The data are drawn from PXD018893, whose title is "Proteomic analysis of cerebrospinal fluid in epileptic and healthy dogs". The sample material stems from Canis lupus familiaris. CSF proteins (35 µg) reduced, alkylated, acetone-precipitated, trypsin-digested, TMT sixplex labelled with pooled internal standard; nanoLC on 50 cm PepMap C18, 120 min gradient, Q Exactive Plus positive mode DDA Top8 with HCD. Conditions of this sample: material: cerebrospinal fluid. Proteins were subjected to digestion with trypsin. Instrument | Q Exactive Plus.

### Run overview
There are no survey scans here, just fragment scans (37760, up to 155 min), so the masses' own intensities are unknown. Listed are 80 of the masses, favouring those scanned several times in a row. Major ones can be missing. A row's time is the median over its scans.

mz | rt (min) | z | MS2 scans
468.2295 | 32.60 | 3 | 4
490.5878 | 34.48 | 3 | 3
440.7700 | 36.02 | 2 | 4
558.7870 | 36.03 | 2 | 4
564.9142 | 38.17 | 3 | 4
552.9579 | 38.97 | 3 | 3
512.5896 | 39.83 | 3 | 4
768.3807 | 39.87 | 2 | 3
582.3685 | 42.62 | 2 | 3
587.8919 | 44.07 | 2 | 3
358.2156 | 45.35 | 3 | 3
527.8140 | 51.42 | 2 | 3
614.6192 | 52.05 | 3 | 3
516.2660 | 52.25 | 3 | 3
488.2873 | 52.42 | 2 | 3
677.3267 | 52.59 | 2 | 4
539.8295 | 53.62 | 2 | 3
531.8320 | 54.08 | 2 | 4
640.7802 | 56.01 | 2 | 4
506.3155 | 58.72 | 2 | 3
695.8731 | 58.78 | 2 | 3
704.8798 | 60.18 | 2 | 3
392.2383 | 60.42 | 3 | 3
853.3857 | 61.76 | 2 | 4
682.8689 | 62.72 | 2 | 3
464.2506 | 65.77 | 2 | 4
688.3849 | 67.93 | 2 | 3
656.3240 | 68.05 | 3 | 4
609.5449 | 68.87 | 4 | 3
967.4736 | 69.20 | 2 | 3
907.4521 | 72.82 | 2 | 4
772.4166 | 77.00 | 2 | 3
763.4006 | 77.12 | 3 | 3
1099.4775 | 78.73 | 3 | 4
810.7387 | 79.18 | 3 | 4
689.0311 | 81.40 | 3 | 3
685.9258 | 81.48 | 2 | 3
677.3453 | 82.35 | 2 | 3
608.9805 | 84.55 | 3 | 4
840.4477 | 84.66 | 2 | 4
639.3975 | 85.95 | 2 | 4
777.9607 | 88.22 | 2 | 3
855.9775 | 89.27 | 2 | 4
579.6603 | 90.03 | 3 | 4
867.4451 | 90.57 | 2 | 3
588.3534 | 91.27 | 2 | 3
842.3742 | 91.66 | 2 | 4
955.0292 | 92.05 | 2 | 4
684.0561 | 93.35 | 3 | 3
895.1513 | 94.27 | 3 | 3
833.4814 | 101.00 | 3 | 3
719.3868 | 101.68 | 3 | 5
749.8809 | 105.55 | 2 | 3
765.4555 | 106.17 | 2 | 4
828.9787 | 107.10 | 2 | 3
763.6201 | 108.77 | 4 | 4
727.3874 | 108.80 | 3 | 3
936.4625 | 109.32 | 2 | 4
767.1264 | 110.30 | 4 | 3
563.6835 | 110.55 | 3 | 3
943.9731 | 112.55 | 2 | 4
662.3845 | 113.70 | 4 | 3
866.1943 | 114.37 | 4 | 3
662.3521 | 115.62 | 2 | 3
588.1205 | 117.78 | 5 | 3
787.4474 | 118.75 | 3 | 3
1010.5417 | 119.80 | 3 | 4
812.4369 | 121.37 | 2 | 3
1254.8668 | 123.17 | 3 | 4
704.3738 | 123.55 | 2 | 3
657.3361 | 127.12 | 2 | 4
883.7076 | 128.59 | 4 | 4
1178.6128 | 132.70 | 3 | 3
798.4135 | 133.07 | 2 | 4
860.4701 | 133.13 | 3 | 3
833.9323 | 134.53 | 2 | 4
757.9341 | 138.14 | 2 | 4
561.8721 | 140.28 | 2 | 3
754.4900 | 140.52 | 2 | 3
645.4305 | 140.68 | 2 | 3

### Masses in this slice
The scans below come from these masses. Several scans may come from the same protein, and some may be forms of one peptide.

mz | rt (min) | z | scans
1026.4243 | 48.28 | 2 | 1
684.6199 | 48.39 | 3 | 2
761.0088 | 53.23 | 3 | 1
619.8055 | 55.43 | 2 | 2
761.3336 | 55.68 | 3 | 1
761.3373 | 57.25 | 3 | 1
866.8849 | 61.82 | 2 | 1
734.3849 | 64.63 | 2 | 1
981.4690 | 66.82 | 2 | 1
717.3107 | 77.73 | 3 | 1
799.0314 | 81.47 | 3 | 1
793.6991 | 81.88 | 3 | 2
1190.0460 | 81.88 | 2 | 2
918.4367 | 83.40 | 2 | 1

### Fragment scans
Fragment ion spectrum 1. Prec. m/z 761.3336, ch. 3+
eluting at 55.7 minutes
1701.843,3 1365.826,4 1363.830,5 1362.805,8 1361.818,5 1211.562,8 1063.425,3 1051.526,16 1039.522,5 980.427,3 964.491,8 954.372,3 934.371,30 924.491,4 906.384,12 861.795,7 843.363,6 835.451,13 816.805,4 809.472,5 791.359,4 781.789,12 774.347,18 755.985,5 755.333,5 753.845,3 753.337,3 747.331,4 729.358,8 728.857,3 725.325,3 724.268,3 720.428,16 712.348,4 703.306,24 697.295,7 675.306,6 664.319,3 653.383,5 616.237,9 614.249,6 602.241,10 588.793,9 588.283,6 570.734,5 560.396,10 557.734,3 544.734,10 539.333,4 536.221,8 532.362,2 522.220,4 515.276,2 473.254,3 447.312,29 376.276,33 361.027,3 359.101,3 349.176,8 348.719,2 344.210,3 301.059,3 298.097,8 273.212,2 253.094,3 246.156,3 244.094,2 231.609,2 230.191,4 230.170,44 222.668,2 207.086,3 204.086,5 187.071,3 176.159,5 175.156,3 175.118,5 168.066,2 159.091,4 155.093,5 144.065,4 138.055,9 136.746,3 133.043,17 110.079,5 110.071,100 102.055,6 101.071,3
Suggested sequence: [TMT6plex]-NEDN[Deamidated]AC[Carbamidomethyl]HC[Carbamidomethyl]SEDC[Carbamidomethyl]LAK[TMT6plex]
Estimated confidence: 99%
Interpreted peaks: 102.055: E immonium | 110.071: H immonium | 133.043: C(cam) immonium | 187.071: internal-N[Deamidated]A | 230.170: whole tag | 298.097: internal-C[Carbamidomethyl]H | 344.210: b(1) | 376.276: y(1) | 447.312: y(2) | 473.254: b(2) | 536.221: b(7) 2+ | 560.396: y(3) | 588.283: b(3) | 616.237: b(8) 2+ | 703.306: b(4) | 720.428: y(4) | 724.268: b(10) 2+ | 755.333: precursor-H2O 3+ | 774.347: b(5) | 781.789: b(11) 2+ | 835.451: y(5) | 861.795: b(12) 2+ | 906.384: a(6) | 934.371: b(6) | 964.491: y(6) | 1051.526: y(7) | 1211.562: y(8)

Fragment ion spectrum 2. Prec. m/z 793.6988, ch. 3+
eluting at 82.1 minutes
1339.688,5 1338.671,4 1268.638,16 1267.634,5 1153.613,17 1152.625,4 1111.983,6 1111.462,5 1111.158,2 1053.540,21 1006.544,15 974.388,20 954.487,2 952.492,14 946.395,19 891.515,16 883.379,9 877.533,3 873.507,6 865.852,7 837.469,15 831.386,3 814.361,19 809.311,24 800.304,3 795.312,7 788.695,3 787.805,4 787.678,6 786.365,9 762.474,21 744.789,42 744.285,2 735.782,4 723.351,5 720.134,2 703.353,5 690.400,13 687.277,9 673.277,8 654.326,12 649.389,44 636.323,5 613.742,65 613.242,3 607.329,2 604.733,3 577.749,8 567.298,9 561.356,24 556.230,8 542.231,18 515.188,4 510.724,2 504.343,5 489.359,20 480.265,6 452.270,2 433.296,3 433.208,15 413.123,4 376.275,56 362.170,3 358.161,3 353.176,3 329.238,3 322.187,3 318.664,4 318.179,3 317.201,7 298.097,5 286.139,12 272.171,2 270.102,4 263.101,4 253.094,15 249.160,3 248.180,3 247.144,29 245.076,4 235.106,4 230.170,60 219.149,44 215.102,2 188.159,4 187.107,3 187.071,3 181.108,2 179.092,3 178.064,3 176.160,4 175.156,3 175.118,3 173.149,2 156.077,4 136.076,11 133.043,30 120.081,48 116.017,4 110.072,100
Suggested sequence: [TMT6plex]-SYSSC[Carbamidomethyl]C[Carbamidomethyl]HDFDELC[Carbamidomethyl]LK[TMT6plex]
Estimated confidence: 99%
Interpreted peaks: 110.072: H immonium | 120.081: F immonium | 133.043: C(cam) immonium | 136.076: Y immonium | 230.170: whole tag | 235.106: internal-DF-CO | 245.076: internal-DE | 253.094: internal-HD | 263.101: internal-DF | 270.102: internal-C[Carbamidomethyl]H-CO | 298.097: internal-C[Carbamidomethyl]H | 317.201: b(1) | 358.161: internal-DEL | 376.275: y(1) | 413.123: internal-C[Carbamidomethyl]HD | 452.270: a(2) | 480.265: b(2) | 489.359: y(2) | 515.188: internal-HDFD | 556.230: b(7) 2+ | 567.298: b(3) | 604.733: b(8)-H2O 2+ | 613.742: b(8) 2+ | 636.323: b(4)-H2O | 649.389: y(3) | 654.326: b(4) | 687.277: b(9) 2+ | 703.353: y(9) 2+ | 735.782: b(10)-H2O 2+ | 744.789: b(10) 2+ | 762.474: y(4) | 786.365: a(5) | 800.304: b(11)-H2O 2+ | 809.311: b(11) 2+ | 814.361: b(5) | 865.852: b(12) 2+ | 873.507: y(5)-H2O | 891.515: y(5) | 946.395: a(6) | 974.388: b(6) | 1006.544: y(6) | 1153.613: y(7) | 1268.638: y(8)

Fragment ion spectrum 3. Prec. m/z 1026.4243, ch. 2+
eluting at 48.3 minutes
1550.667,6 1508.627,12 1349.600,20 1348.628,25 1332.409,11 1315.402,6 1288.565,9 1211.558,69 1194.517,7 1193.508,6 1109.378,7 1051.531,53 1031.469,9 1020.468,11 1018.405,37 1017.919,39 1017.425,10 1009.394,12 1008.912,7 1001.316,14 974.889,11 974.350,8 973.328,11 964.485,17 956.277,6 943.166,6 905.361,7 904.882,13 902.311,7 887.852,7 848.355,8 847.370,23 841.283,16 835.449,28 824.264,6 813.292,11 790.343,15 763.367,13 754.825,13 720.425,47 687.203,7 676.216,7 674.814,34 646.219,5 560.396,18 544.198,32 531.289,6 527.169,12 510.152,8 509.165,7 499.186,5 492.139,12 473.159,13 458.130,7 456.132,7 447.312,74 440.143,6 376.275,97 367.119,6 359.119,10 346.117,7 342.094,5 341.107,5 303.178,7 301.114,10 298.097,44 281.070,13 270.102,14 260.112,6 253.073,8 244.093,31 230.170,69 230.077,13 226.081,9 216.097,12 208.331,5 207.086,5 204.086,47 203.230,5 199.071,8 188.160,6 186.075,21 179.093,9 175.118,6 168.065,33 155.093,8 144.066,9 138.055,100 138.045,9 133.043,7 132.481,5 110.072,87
Relative to scan 1, this peptide measures about 230.14 Da lighter. The peaks in common include that scan's y(1), y(2), y(3), y(4), y(5), y(6), y(7) and y(8). Moved by the same mass: that scan's b(4) to 473.159, b(5) to 544.198.
Suggested sequence: NEDNAC[Carbamidomethyl]HC[Carbamidomethyl]SEDC[Carbamidomethyl]LAK[TMT6plex]
Estimated confidence: 99%
Interpreted peaks: 110.072: H immonium | 133.043: C(cam) immonium | 216.097: a(2) | 226.081: b(2)-H2O | 230.077: internal-DN | 230.170: whole tag | 244.093: b(2) | 270.102: internal-C[Carbamidomethyl]H-CO | 298.097: internal-C[Carbamidomethyl]H | 301.114: internal-DNA | 341.107: b(3)-H2O | 342.094: b(3)-NH3 | 346.117: internal-NAC[Carbamidomethyl] | 359.119: b(3) | 376.275: y(1) | 447.312: y(2) | 456.132: b(4)-NH3 | 458.130: internal-C[Carbamidomethyl]HC[Carbamidomethyl] | 473.159: b(4) | 492.139: internal-C[Carbamidomethyl]SED | 527.169: b(5)-NH3 | 544.198: b(5) | 560.396: y(3) | 674.814: y(9) 2+ | 687.203: b(6)-NH3 | 720.425: y(4) | 754.825: y(10) 2+ | 790.343: y(11) 2+ | 813.292: a(7) | 824.264: b(7)-NH3 | 835.449: y(5) | 841.283: b(7) | 847.370: y(12) 2+ | 904.882: y(13) 2+ | 964.485: y(6) | 973.328: a(8) | 1001.316: b(8) | 1017.425: precursor-H2O 2+ | 1017.919: precursor-NH3 2+ | 1051.531: y(7) | 1194.517: y(8)-NH3 | 1211.558: y(8) | 1315.402: b(11)-NH3 | 1332.409: b(11) | 1348.628: y(9) | 1508.627: y(10)

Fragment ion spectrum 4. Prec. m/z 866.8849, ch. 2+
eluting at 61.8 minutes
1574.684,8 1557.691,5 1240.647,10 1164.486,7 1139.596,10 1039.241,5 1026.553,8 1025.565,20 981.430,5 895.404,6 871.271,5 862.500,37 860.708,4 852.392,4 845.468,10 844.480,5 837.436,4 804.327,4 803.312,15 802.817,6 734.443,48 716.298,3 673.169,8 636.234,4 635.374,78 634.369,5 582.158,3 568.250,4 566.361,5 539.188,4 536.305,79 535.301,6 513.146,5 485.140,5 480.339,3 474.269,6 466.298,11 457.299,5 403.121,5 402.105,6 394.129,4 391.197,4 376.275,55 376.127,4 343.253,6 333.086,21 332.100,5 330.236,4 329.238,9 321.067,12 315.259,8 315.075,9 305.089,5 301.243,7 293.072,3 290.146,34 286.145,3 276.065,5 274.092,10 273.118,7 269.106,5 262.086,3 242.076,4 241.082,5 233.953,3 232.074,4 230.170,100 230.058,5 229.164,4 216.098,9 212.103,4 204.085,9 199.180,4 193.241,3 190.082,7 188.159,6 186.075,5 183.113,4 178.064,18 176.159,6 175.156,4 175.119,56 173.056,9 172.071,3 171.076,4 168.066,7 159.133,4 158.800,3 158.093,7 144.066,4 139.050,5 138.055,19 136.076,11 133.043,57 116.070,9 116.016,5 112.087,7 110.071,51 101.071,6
Suggested sequence: GDC[Carbamidomethyl]C[Carbamidomethyl]TNYQVVC[Carbamidomethyl]K[TMT6plex]
Estimated confidence: 99%
Interpreted peaks: 101.071: Q immonium | 133.043: C(cam) immonium | 136.076: Y immonium | 173.056: b(2) | 230.170: whole tag | 305.089: a(3) | 315.075: b(3)-H2O | 333.086: b(3) | 376.127: internal-C[Carbamidomethyl]TN | 376.275: y(1) | 391.197: internal-YQV | 536.305: y(2) | 539.188: internal-C[Carbamidomethyl]TNY | 635.374: y(3) | 734.443: y(4) | 845.468: y(5)-NH3 | 862.500: y(5) | 871.271: b(7) | 1025.565: y(6) | 1240.647: y(8)

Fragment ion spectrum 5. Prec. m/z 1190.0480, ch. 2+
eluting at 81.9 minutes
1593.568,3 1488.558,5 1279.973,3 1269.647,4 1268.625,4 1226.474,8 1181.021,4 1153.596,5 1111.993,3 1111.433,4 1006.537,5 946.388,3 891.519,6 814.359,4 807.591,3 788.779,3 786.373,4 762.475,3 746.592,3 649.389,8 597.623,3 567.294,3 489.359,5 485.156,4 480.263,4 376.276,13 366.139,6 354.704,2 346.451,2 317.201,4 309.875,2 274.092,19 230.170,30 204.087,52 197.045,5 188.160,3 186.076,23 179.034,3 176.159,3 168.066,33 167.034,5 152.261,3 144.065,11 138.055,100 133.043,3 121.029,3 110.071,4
Same neutral mass as scan 2, at another charge and at about the same time. Recurring here: that scan's y(1), y(2), y(3), y(4), y(5), y(6), y(7) and y(8).
Suggested sequence: [TMT6plex]-SYSSC[Carbamidomethyl]C[Carbamidomethyl]HDFDELC[Carbamidomethyl]LK[TMT6plex]
Estimated confidence: 99%
Interpreted peaks: 110.071: H immonium | 133.043: C(cam) immonium | 230.170: whole tag | 317.201: b(1) | 376.276: y(1) | 480.263: b(2) | 489.359: y(2) | 567.294: b(3) | 649.389: y(3) | 762.475: y(4) | 814.359: b(5) | 891.519: y(5) | 1006.537: y(6) | 1111.433: b(7) | 1153.596: y(7) | 1181.021: precursor-H2O 2+ | 1226.474: b(8) | 1268.625: y(8) | 1488.558: b(10)

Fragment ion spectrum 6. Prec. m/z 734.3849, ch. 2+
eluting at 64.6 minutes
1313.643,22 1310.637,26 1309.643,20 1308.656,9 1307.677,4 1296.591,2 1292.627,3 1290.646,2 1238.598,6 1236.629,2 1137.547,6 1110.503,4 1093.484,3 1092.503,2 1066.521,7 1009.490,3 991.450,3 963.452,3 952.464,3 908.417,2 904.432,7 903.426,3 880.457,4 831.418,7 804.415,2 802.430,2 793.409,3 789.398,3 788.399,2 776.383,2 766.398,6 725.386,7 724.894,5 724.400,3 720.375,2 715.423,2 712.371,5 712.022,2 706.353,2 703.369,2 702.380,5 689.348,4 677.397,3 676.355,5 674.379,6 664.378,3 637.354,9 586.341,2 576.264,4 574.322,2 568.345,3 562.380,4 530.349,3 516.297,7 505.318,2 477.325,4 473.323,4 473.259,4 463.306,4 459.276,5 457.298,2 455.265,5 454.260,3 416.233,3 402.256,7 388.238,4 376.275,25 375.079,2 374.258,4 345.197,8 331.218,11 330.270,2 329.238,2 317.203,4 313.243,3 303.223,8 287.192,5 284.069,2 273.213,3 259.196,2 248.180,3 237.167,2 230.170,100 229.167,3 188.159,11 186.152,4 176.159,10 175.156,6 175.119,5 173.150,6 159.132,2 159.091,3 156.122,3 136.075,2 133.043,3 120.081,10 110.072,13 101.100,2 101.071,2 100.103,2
Suggested sequence: [TMT6plex]-TAGGWEC[Carbamidomethyl]TK[TMT6plex]
Estimated confidence: 99%
Interpreted peaks: 133.043: C(cam) immonium | 159.091: W immonium | 230.170: whole tag | 303.223: a(1) | 331.218: b(1) | 374.258: a(2) | 376.275: y(1) | 402.256: b(2) | 459.276: b(3) | 477.325: y(2) | 516.297: b(4) | 637.354: y(3) | 674.379: a(5) | 702.380: b(5) | 725.386: precursor-H2O 2+ | 766.398: y(4) | 831.418: b(6) | 952.464: y(5) | 963.452: a(7) | 991.450: b(7) | 1009.490: y(6) | 1066.521: y(7) | 1092.503: b(8) | 1137.547: y(8)
Probably co-isolated: [TMT6plex]-DQLSDDVSK[TMT6plex] [z=2] - 463.306: y(2) | 473.259: b(2) | 562.380: y(3) | 586.341: b(3) | 788.399: b(5) | 903.426: b(6)

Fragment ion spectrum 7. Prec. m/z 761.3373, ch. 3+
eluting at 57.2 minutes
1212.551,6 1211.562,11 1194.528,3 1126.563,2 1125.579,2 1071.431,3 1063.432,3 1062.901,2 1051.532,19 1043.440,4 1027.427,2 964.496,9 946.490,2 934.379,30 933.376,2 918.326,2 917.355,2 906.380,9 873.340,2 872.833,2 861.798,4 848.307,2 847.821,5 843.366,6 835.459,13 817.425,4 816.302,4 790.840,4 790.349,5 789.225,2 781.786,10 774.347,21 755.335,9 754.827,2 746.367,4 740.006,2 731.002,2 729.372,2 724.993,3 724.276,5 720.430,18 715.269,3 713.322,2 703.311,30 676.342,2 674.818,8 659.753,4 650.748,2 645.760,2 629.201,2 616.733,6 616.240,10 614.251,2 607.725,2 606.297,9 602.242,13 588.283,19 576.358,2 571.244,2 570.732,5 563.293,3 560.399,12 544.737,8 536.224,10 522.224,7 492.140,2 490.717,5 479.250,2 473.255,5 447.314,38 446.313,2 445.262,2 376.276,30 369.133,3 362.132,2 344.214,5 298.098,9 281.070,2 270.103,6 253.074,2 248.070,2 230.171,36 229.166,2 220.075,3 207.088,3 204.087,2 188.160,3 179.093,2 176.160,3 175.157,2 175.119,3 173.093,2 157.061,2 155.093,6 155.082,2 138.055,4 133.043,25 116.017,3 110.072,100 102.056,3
Same precursor as scan 1, but 2 min later. Recurring here: scan 1's y(1), y(2), y(3), y(4), y(5), y(6), y(7) and y(8).
Suggested sequence: [TMT6plex]-NEDN[Deamidated]AC[Carbamidomethyl]HC[Carbamidomethyl]SEDC[Carbamidomethyl]LAK[TMT6plex]
Estimated confidence: 99%
Interpreted peaks: 102.056: E immonium | 110.072: H immonium | 133.043: C(cam) immonium | 220.075: internal-C[Carbamidomethyl]S-CO | 230.171: whole tag | 248.070: internal-C[Carbamidomethyl]S | 270.103: internal-C[Carbamidomethyl]H-CO | 298.098: internal-C[Carbamidomethyl]H | 344.214: b(1) | 369.133: internal-AC[Carbamidomethyl]H | 376.276: y(1) | 445.262: a(2) | 447.314: y(2) | 473.255: b(2) | 492.140: internal-C[Carbamidomethyl]SED | 536.224: b(7) 2+ | 560.399: y(3) | 588.283: b(3) | 607.725: b(8)-NH3 2+ | 616.240: b(8) 2+ | 650.748: b(9)-H2O 2+ | 659.753: b(9) 2+ | 674.818: y(9) 2+ | 703.311: b(4) | 715.269: b(10)-H2O 2+ | 720.430: y(4) | 724.276: b(10) 2+ | 754.827: y(10) 2+ | 755.335: precursor-H2O 3+ | 774.347: b(5) | 781.786: b(11) 2+ | 790.349: y(11) 2+ | 835.459: y(5) | 861.798: b(12) 2+ | 906.380: a(6) | 917.355: b(6)-NH3 | 934.379: b(6) | 946.490: y(6)-H2O | 964.496: y(6) | 1043.440: a(7) | 1051.532: y(7) | 1071.431: b(7) | 1194.528: y(8)-NH3 | 1211.562: y(8)

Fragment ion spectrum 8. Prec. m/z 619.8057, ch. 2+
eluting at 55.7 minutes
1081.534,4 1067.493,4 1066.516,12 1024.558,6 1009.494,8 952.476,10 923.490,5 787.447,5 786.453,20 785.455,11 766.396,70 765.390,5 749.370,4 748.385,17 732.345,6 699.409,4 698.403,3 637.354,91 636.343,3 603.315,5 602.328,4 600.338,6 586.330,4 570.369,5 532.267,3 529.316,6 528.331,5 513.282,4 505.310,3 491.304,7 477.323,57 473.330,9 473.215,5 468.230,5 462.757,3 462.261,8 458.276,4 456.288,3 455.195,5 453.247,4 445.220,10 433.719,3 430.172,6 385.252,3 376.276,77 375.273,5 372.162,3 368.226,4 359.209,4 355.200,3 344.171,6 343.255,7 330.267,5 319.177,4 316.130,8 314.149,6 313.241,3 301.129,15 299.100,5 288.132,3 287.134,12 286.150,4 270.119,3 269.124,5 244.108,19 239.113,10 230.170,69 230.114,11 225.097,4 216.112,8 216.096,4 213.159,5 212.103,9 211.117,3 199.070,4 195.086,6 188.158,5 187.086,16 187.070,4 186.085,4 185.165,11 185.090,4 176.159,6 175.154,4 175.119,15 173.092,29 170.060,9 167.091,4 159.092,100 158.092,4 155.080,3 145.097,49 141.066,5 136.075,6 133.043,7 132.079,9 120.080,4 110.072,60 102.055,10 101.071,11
Relative to scan 6, the neutral mass is about 229.16 Da lighter. Recurring here: that scan's y(1), y(2), y(3), y(4), y(5), y(6) and y(7). Shifted by that mass: scan 6's b(2) to 173.092, b(3) to 230.114, b(4) to 287.134, b(5) to 473.215.
Suggested sequence: TAGGWEC[Carbamidomethyl]TK[TMT6plex]
Estimated confidence: 99%
Interpreted peaks: 102.055: E immonium | 133.043: C(cam) immonium | 145.097: a(2) | 155.080: b(2)-H2O | 159.092: W immonium | 173.092: b(2) | 186.085: internal-AGG | 212.103: b(3)-H2O | 216.112: internal-GW-CO | 230.114: b(3) | 230.170: whole tag | 244.108: internal-GW | 269.124: b(4)-H2O | 287.134: b(4) | 288.132: internal-WE-CO | 301.129: internal-GGW | 316.130: internal-WE | 376.276: y(1) | 430.172: internal-GGWE | 445.220: a(5) | 468.230: y(5)-NH3 2+ | 473.215: b(5) | 477.323: y(2) | 637.354: y(3) | 748.385: y(4)-H2O | 749.370: y(4)-NH3 | 766.396: y(4) | 952.476: y(5) | 1009.494: y(6) | 1066.516: y(7)

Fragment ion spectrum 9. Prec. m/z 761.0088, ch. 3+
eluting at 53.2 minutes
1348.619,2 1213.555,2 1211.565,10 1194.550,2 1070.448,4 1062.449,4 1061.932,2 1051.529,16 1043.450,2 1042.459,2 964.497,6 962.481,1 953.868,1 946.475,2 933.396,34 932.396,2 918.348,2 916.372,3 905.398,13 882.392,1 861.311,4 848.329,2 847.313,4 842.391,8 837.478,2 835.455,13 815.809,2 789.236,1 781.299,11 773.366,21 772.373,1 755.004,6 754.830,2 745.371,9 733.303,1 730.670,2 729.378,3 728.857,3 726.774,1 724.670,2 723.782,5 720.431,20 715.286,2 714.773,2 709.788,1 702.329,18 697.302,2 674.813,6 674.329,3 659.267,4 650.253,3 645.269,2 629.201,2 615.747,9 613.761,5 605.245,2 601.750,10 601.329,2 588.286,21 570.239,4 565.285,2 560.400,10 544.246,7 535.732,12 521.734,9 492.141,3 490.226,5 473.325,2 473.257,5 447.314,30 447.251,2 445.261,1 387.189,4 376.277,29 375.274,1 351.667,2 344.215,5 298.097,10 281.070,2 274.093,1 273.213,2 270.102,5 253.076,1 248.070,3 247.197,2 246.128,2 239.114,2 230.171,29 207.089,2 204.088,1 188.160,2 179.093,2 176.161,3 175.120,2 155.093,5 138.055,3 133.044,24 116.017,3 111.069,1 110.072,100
Relative to scan 3, the neutral mass is about 229.17 Da heavier. Shared peaks include scan 3's y(4), y(5), y(6), y(7), y(8), y(9), y(9) 2+ and y(10) 2+. Shifted by that mass: that scan's b(2) to 473.257, b(3) to 588.286, b(4) to 702.329, b(5) to 773.366, b(7) to 1070.448.
Suggested sequence: [TMT6plex]-NEDNAC[Carbamidomethyl]HC[Carbamidomethyl]SEDC[Carbamidomethyl]LAK[TMT6plex]
Estimated confidence: 99%
Interpreted peaks: 110.072: H immonium | 133.044: C(cam) immonium | 230.171: whole tag | 248.070: internal-C[Carbamidomethyl]S | 270.102: internal-C[Carbamidomethyl]H-CO | 298.097: internal-C[Carbamidomethyl]H | 344.215: b(1) | 376.277: y(1) | 445.261: a(2) | 447.314: y(2) | 473.257: b(2) | 492.141: internal-C[Carbamidomethyl]SED | 535.732: b(7) 2+ | 560.400: y(3) | 588.286: b(3) | 615.747: b(8) 2+ | 650.253: b(9)-H2O 2+ | 659.267: b(9) 2+ | 674.329: a(4) | 674.813: y(9) 2+ | 702.329: b(4) | 714.773: b(10)-H2O 2+ | 720.431: y(4) | 723.782: b(10) 2+ | 745.371: a(5) | 754.830: y(10) 2+ | 755.004: precursor-H2O 3+ | 773.366: b(5) | 781.299: b(11) 2+ | 835.455: y(5) | 861.311: b(12) 2+ | 905.398: a(6) | 916.372: b(6)-NH3 | 933.396: b(6) | 964.497: y(6) | 1042.459: a(7) | 1051.529: y(7) | 1070.448: b(7) | 1211.565: y(8) | 1348.619: y(9)

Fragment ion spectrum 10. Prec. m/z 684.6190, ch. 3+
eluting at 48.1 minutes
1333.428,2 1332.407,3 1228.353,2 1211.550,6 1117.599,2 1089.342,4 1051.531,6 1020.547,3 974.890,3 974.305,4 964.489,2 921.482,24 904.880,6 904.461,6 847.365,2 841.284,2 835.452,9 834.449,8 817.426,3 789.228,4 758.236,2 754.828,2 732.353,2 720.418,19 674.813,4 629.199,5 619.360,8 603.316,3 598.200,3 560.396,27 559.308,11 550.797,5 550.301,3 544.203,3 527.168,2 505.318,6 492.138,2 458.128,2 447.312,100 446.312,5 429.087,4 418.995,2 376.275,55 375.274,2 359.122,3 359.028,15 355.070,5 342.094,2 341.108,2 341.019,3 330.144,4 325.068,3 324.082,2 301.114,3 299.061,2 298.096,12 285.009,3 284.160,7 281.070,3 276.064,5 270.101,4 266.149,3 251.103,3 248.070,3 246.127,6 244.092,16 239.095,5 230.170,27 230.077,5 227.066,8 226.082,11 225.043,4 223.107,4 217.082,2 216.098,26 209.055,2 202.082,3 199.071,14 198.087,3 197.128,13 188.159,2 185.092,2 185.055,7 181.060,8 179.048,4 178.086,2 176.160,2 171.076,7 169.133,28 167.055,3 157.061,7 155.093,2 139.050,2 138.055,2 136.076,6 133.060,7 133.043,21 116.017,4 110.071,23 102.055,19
The same neutral mass as scan 3, in a different charge state and at about the same time. Recurring here: scan 3's y(5), y(6), y(7), y(8), y(9) 2+, y(10) 2+, y(12) 2+ and y(13) 2+.
Suggested sequence: NEDNAC[Carbamidomethyl]HC[Carbamidomethyl]SEDC[Carbamidomethyl]LAK[TMT6plex]
Estimated confidence: 99%
Interpreted peaks: 102.055: E immonium | 110.071: H immonium | 133.043: C(cam) immonium | 199.071: internal-SE-H2O | 202.082: internal-DN-CO | 216.098: a(2) | 217.082: internal-SE | 226.082: b(2)-H2O | 227.066: b(2)-NH3 | 230.077: internal-DN | 230.170: whole tag | 244.092: b(2) | 248.070: internal-C[Carbamidomethyl]S | 270.101: internal-C[Carbamidomethyl]H-CO | 276.064: internal-DC[Carbamidomethyl] | 298.096: internal-C[Carbamidomethyl]H | 301.114: internal-DNA | 341.108: b(3)-H2O | 342.094: b(3)-NH3 | 359.122: b(3) | 376.275: y(1) | 447.312: y(2) | 458.128: internal-C[Carbamidomethyl]HC[Carbamidomethyl] | 492.138: internal-C[Carbamidomethyl]SED | 527.168: b(5)-NH3 | 544.203: b(5) | 560.396: y(3) | 674.813: y(9) 2+ | 720.418: y(4) | 754.828: y(10) 2+ | 835.452: y(5) | 841.284: b(7) | 847.365: y(12) 2+ | 904.880: y(13) 2+ | 964.489: y(6) | 1051.531: y(7) | 1211.550: y(8) | 1332.407: b(11)

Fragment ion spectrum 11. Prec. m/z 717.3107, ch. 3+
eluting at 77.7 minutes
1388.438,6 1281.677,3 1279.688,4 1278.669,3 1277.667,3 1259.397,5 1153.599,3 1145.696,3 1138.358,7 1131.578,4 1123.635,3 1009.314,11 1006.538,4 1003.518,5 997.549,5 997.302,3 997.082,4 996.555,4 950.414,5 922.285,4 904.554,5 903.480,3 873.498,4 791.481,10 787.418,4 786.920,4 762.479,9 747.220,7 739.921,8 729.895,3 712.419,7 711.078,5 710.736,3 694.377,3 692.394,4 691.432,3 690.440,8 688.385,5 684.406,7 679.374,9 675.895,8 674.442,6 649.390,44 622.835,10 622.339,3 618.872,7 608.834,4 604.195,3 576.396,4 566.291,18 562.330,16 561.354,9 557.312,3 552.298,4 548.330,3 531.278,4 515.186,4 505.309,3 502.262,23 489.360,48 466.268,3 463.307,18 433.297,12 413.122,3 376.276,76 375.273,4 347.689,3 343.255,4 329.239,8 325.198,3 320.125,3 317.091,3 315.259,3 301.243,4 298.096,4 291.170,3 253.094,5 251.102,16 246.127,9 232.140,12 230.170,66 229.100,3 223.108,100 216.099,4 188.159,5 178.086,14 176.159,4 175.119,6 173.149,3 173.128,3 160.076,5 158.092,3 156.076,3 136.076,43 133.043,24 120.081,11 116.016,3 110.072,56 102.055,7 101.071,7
Compared with scan 2, this peptide measures about 229.16 Da lighter. The peaks in common include that scan's y(1), y(2), y(3), y(4), y(6) and y(7). Shifted by that mass: that scan's b(2) to 251.102.
Suggested sequence: SYSSC[Carbamidomethyl]C[Carbamidomethyl]HDFDELC[Carbamidomethyl]LK[TMT6plex]
Estimated confidence: 99%
Interpreted peaks: 102.055: E immonium | 110.072: H immonium | 120.081: F immonium | 133.043: C(cam) immonium | 136.076: Y immonium | 223.108: a(2) | 230.170: whole tag | 251.102: b(2) | 253.094: internal-HD | 298.096: internal-C[Carbamidomethyl]H | 320.125: b(3)-H2O | 325.198: y(3) 2+ | 376.276: y(1) | 413.122: internal-C[Carbamidomethyl]HD | 489.360: y(2) | 515.186: internal-HDFD | 649.390: y(3) | 762.479: y(4) | 873.498: y(5)-H2O | 950.414: y(13) 2+ | 997.302: b(8) | 1006.538: y(6) | 1153.599: y(7) | 1259.397: b(10) | 1388.438: b(11)

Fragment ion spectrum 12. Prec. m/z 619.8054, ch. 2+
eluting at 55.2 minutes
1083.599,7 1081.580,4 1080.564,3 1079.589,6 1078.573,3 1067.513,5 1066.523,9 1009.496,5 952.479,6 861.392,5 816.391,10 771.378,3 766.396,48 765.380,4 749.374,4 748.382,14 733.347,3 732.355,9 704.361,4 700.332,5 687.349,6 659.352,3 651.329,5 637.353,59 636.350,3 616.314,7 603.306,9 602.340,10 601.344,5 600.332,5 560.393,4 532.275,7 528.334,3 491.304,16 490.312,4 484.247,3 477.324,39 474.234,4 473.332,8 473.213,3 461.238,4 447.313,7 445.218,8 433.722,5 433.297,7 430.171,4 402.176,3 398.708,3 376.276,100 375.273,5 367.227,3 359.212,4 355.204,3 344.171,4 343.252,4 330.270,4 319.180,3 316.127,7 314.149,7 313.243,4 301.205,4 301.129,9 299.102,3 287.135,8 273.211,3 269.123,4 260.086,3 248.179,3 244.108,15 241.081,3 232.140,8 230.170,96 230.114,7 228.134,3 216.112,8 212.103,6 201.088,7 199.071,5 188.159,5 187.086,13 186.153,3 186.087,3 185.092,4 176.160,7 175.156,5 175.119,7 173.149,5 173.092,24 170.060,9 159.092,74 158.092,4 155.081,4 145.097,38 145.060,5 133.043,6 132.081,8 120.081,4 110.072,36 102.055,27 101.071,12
Same precursor as scan 8. The peaks in common include that scan's b(5), y(1), y(2), y(3), y(4), y(5), y(6) and y(7).
Suggested sequence: TAGGWEC[Carbamidomethyl]TK[TMT6plex]
Estimated confidence: 99%
Interpreted peaks: 102.055: E immonium | 133.043: C(cam) immonium | 145.097: a(2) | 155.081: b(2)-H2O | 159.092: W immonium | 173.092: b(2) | 186.087: internal-AGG | 212.103: b(3)-H2O | 216.112: internal-GW-CO | 230.114: b(3) | 230.170: whole tag | 244.108: internal-GW | 269.123: b(4)-H2O | 287.135: b(4) | 301.129: internal-GGW | 316.127: internal-WE | 376.276: y(1) | 430.171: internal-GGWE | 445.218: a(5) | 473.213: b(5) | 477.324: y(2) | 637.353: y(3) | 748.382: y(4)-H2O | 749.374: y(4)-NH3 | 766.396: y(4) | 952.479: y(5) | 1009.496: y(6) | 1066.523: y(7)

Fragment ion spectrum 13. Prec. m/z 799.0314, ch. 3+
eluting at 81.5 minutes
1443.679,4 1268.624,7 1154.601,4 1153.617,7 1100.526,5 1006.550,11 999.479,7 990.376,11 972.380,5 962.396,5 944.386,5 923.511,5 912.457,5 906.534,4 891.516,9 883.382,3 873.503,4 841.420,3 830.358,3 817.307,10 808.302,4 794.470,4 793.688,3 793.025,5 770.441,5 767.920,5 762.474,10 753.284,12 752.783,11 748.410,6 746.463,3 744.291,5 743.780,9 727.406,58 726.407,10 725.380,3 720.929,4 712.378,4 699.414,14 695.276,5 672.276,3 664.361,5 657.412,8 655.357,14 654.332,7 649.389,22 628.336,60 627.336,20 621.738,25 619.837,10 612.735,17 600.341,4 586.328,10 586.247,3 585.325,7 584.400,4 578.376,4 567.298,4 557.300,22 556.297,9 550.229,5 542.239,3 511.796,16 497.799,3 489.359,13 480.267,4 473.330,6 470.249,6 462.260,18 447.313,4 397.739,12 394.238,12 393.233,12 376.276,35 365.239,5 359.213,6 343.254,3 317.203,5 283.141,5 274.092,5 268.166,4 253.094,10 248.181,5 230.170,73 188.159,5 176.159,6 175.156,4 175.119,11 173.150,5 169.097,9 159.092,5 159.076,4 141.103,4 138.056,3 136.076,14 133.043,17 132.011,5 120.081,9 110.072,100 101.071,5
Compared with scan 5, this peptide measures about 15.99 Da heavier. The peaks in common include that scan's y(1), y(2), y(3), y(4), y(5), y(6), y(7) and y(8).
Suggested sequence: [TMT6plex]-SYSSC[Carbamidomethyl]C[Carbamidomethyl]H[Oxidation]DFDELC[Carbamidomethyl]LK[TMT6plex]
Estimated confidence: 65%
Interpreted peaks: 110.072: H immonium | 120.081: F immonium | 133.043: C(cam) immonium | 136.076: Y immonium | 230.170: whole tag | 317.203: b(1) | 376.276: y(1) | 462.260: b(2)-H2O | 480.267: b(2) | 489.359: y(2) | 567.298: b(3) | 612.735: b(8)-H2O 2+ | 621.738: b(8) 2+ | 649.389: y(3) | 654.332: b(4) | 695.276: b(9) 2+ | 743.780: b(10)-H2O 2+ | 752.783: b(10) 2+ | 753.284: b(10) 2+ M+1 | 762.474: y(4) | 793.025: precursor-H2O 3+ | 808.302: b(11)-H2O 2+ | 817.307: b(11) 2+ | 873.503: y(5)-H2O | 891.516: y(5) | 1006.550: y(6) | 1153.617: y(7) | 1268.624: y(8)

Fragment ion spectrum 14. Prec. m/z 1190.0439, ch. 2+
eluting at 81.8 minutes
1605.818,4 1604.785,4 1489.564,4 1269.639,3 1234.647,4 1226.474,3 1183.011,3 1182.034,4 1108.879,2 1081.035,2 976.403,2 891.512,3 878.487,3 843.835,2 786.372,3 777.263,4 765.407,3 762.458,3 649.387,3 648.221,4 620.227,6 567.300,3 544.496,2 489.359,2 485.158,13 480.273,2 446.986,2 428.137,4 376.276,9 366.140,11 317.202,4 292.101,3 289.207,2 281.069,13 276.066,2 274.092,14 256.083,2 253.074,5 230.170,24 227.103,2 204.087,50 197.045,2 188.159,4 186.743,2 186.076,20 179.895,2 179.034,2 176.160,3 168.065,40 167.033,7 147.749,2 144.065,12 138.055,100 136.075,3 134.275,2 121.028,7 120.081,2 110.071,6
The same neutral mass as scan 2, in a different charge state and at about the same time. Recurring here: that scan's b(1), b(3), y(1), y(2), y(3) and y(5).
Suggested sequence: [TMT6plex]-SYSSC[Carbamidomethyl]C[Carbamidomethyl]HDFDELC[Carbamidomethyl]LK[TMT6plex]
Estimated confidence: 90%
Interpreted peaks: 110.071: H immonium | 120.081: F immonium | 136.075: Y immonium | 230.170: whole tag | 289.207: a(1) | 317.202: b(1) | 376.276: y(1) | 489.359: y(2) | 567.300: b(3) | 649.387: y(3) | 891.512: y(5) | 1226.474: b(8)

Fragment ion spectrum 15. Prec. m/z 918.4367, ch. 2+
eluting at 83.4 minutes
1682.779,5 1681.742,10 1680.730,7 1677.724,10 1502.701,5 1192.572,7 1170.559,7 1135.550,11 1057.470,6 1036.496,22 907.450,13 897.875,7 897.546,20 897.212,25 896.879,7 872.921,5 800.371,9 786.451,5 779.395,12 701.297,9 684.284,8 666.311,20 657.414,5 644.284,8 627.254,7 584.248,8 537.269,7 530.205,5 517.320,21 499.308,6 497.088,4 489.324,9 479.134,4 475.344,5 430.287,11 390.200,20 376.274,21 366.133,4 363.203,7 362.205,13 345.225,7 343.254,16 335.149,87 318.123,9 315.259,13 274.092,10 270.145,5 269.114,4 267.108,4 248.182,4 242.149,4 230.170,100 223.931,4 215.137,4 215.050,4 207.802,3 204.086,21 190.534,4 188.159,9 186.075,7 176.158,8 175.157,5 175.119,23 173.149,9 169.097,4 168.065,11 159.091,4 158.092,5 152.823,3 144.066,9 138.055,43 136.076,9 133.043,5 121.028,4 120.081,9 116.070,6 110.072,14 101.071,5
Suggested sequence: [TMT6plex]-C[Carbamidomethyl]FELQEVGPPDC[Carbamidomethyl]R
Estimated confidence: 99%
Interpreted peaks: 101.071: Q immonium | 120.081: F immonium | 133.043: C(cam) immonium | 158.092: y(1)-NH3 | 175.119: y(1) | 230.170: whole tag | 318.123: y(2)-NH3 | 335.149: y(2) | 362.205: a(1) | 390.200: b(1) | 530.205: y(4)-NH3 | 537.269: b(2) | 627.254: y(5)-NH3 | 644.284: y(5) | 666.311: b(3) | 701.297: y(6) | 779.395: b(4) | 800.371: y(7) | 907.450: b(5) | 1036.496: b(6) | 1057.470: y(9) | 1170.559: y(10)

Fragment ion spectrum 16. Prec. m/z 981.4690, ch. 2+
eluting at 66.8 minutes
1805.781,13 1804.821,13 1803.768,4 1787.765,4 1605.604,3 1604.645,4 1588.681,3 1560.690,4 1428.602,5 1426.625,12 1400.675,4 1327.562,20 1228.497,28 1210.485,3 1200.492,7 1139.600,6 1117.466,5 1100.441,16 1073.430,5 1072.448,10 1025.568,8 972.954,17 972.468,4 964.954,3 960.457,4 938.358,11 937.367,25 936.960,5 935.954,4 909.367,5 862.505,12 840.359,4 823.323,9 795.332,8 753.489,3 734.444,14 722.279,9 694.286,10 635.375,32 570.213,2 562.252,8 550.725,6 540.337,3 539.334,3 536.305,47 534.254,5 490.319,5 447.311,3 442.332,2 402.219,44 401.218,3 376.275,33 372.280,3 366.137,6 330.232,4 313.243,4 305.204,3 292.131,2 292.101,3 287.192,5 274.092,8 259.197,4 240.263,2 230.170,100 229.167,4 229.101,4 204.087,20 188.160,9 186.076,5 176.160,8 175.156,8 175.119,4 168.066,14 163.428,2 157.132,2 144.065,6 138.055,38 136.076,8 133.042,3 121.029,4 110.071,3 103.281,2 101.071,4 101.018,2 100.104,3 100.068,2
Relative to scan 4, the neutral mass is about 229.17 Da heavier. Recurring here: that scan's y(1), y(2), y(3), y(4), y(5) and y(6). Shifted by that mass: scan 4's b(2) to 402.219, b(3) to 562.252, b(7) to 1100.441.
Suggested sequence: [TMT6plex]-GDC[Carbamidomethyl]C[Carbamidomethyl]TNYQVVC[Carbamidomethyl]K[TMT6plex]
Estimated confidence: 99%
Interpreted peaks: 101.071: Q immonium | 133.042: C(cam) immonium | 136.076: Y immonium | 230.170: whole tag | 259.197: a(1) | 287.192: b(1) | 292.131: internal-YQ | 376.275: y(1) | 402.219: b(2) | 534.254: a(3) | 536.305: y(2) | 562.252: b(3) | 635.375: y(3) | 694.286: a(4) | 722.279: b(4) | 734.444: y(4) | 795.332: a(5) | 823.323: b(5) | 862.505: y(5) | 937.367: b(6) | 972.468: precursor-H2O 2+ | 972.954: precursor-NH3 2+ | 1025.568: y(6) | 1100.441: b(7) | 1139.600: y(7) | 1200.492: a(8) | 1210.485: b(8)-H2O | 1228.497: b(8) | 1327.562: b(9) | 1400.675: y(9) | 1426.625: b(10) | 1560.690: y(10)

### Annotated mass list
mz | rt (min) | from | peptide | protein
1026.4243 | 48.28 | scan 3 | NEDNAC[Carbamidomethyl]HC[Carbamidomethyl]SEDC[Carbamidomethyl]LAK[TMT6plex] | ENPP2
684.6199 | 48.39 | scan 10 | NEDNAC[Carbamidomethyl]HC[Carbamidomethyl]SEDC[Carbamidomethyl]LAK[TMT6plex] | ENPP2
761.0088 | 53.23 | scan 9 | [TMT6plex]-NEDNAC[Carbamidomethyl]HC[Carbamidomethyl]SEDC[Carbamidomethyl]LAK[TMT6plex] | ENPP2
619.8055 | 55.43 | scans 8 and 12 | TAGGWEC[Carbamidomethyl]TK[TMT6plex] | ENPP2
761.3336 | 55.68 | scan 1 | [TMT6plex]-NEDN[Deamidated]AC[Carbamidomethyl]HC[Carbamidomethyl]SEDC[Carbamidomethyl]LAK[TMT6plex] | ENPP2
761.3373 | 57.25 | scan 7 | [TMT6plex]-NEDN[Deamidated]AC[Carbamidomethyl]HC[Carbamidomethyl]SEDC[Carbamidomethyl]LAK[TMT6plex] | ENPP2
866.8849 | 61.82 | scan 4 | GDC[Carbamidomethyl]C[Carbamidomethyl]TNYQVVC[Carbamidomethyl]K[TMT6plex] | ENPP2
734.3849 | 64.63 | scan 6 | [TMT6plex]-TAGGWEC[Carbamidomethyl]TK[TMT6plex] | ENPP2
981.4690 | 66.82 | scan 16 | [TMT6plex]-GDC[Carbamidomethyl]C[Carbamidomethyl]TNYQVVC[Carbamidomethyl]K[TMT6plex] | ENPP2
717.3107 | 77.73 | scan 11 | SYSSC[Carbamidomethyl]C[Carbamidomethyl]HDFDELC[Carbamidomethyl]LK[TMT6plex] | ENPP2
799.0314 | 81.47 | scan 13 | [TMT6plex]-SYSSC[Carbamidomethyl]C[Carbamidomethyl]H[Oxidation]DFDELC[Carbamidomethyl]LK[TMT6plex] (uncertain) | ENPP2, if the peptide is right
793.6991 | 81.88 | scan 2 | [TMT6plex]-SYSSC[Carbamidomethyl]C[Carbamidomethyl]HDFDELC[Carbamidomethyl]LK[TMT6plex] | ENPP2
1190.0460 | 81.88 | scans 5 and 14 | [TMT6plex]-SYSSC[Carbamidomethyl]C[Carbamidomethyl]HDFDELC[Carbamidomethyl]LK[TMT6plex] | ENPP2
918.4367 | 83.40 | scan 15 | [TMT6plex]-C[Carbamidomethyl]FELQEVGPPDC[Carbamidomethyl]R | ENPP2

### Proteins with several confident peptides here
- Scans 1, 2, 3, 4, 5, 6, 7, 8, 9, 10, 11, 12, 14, 15 and 16: 5 peptides of Autotaxin (ENPP2, A0A8C0MLE8). These scans cover residues 158-170, 177-200 and 208-234 of its 983 residues. Scan 13 may belong here too.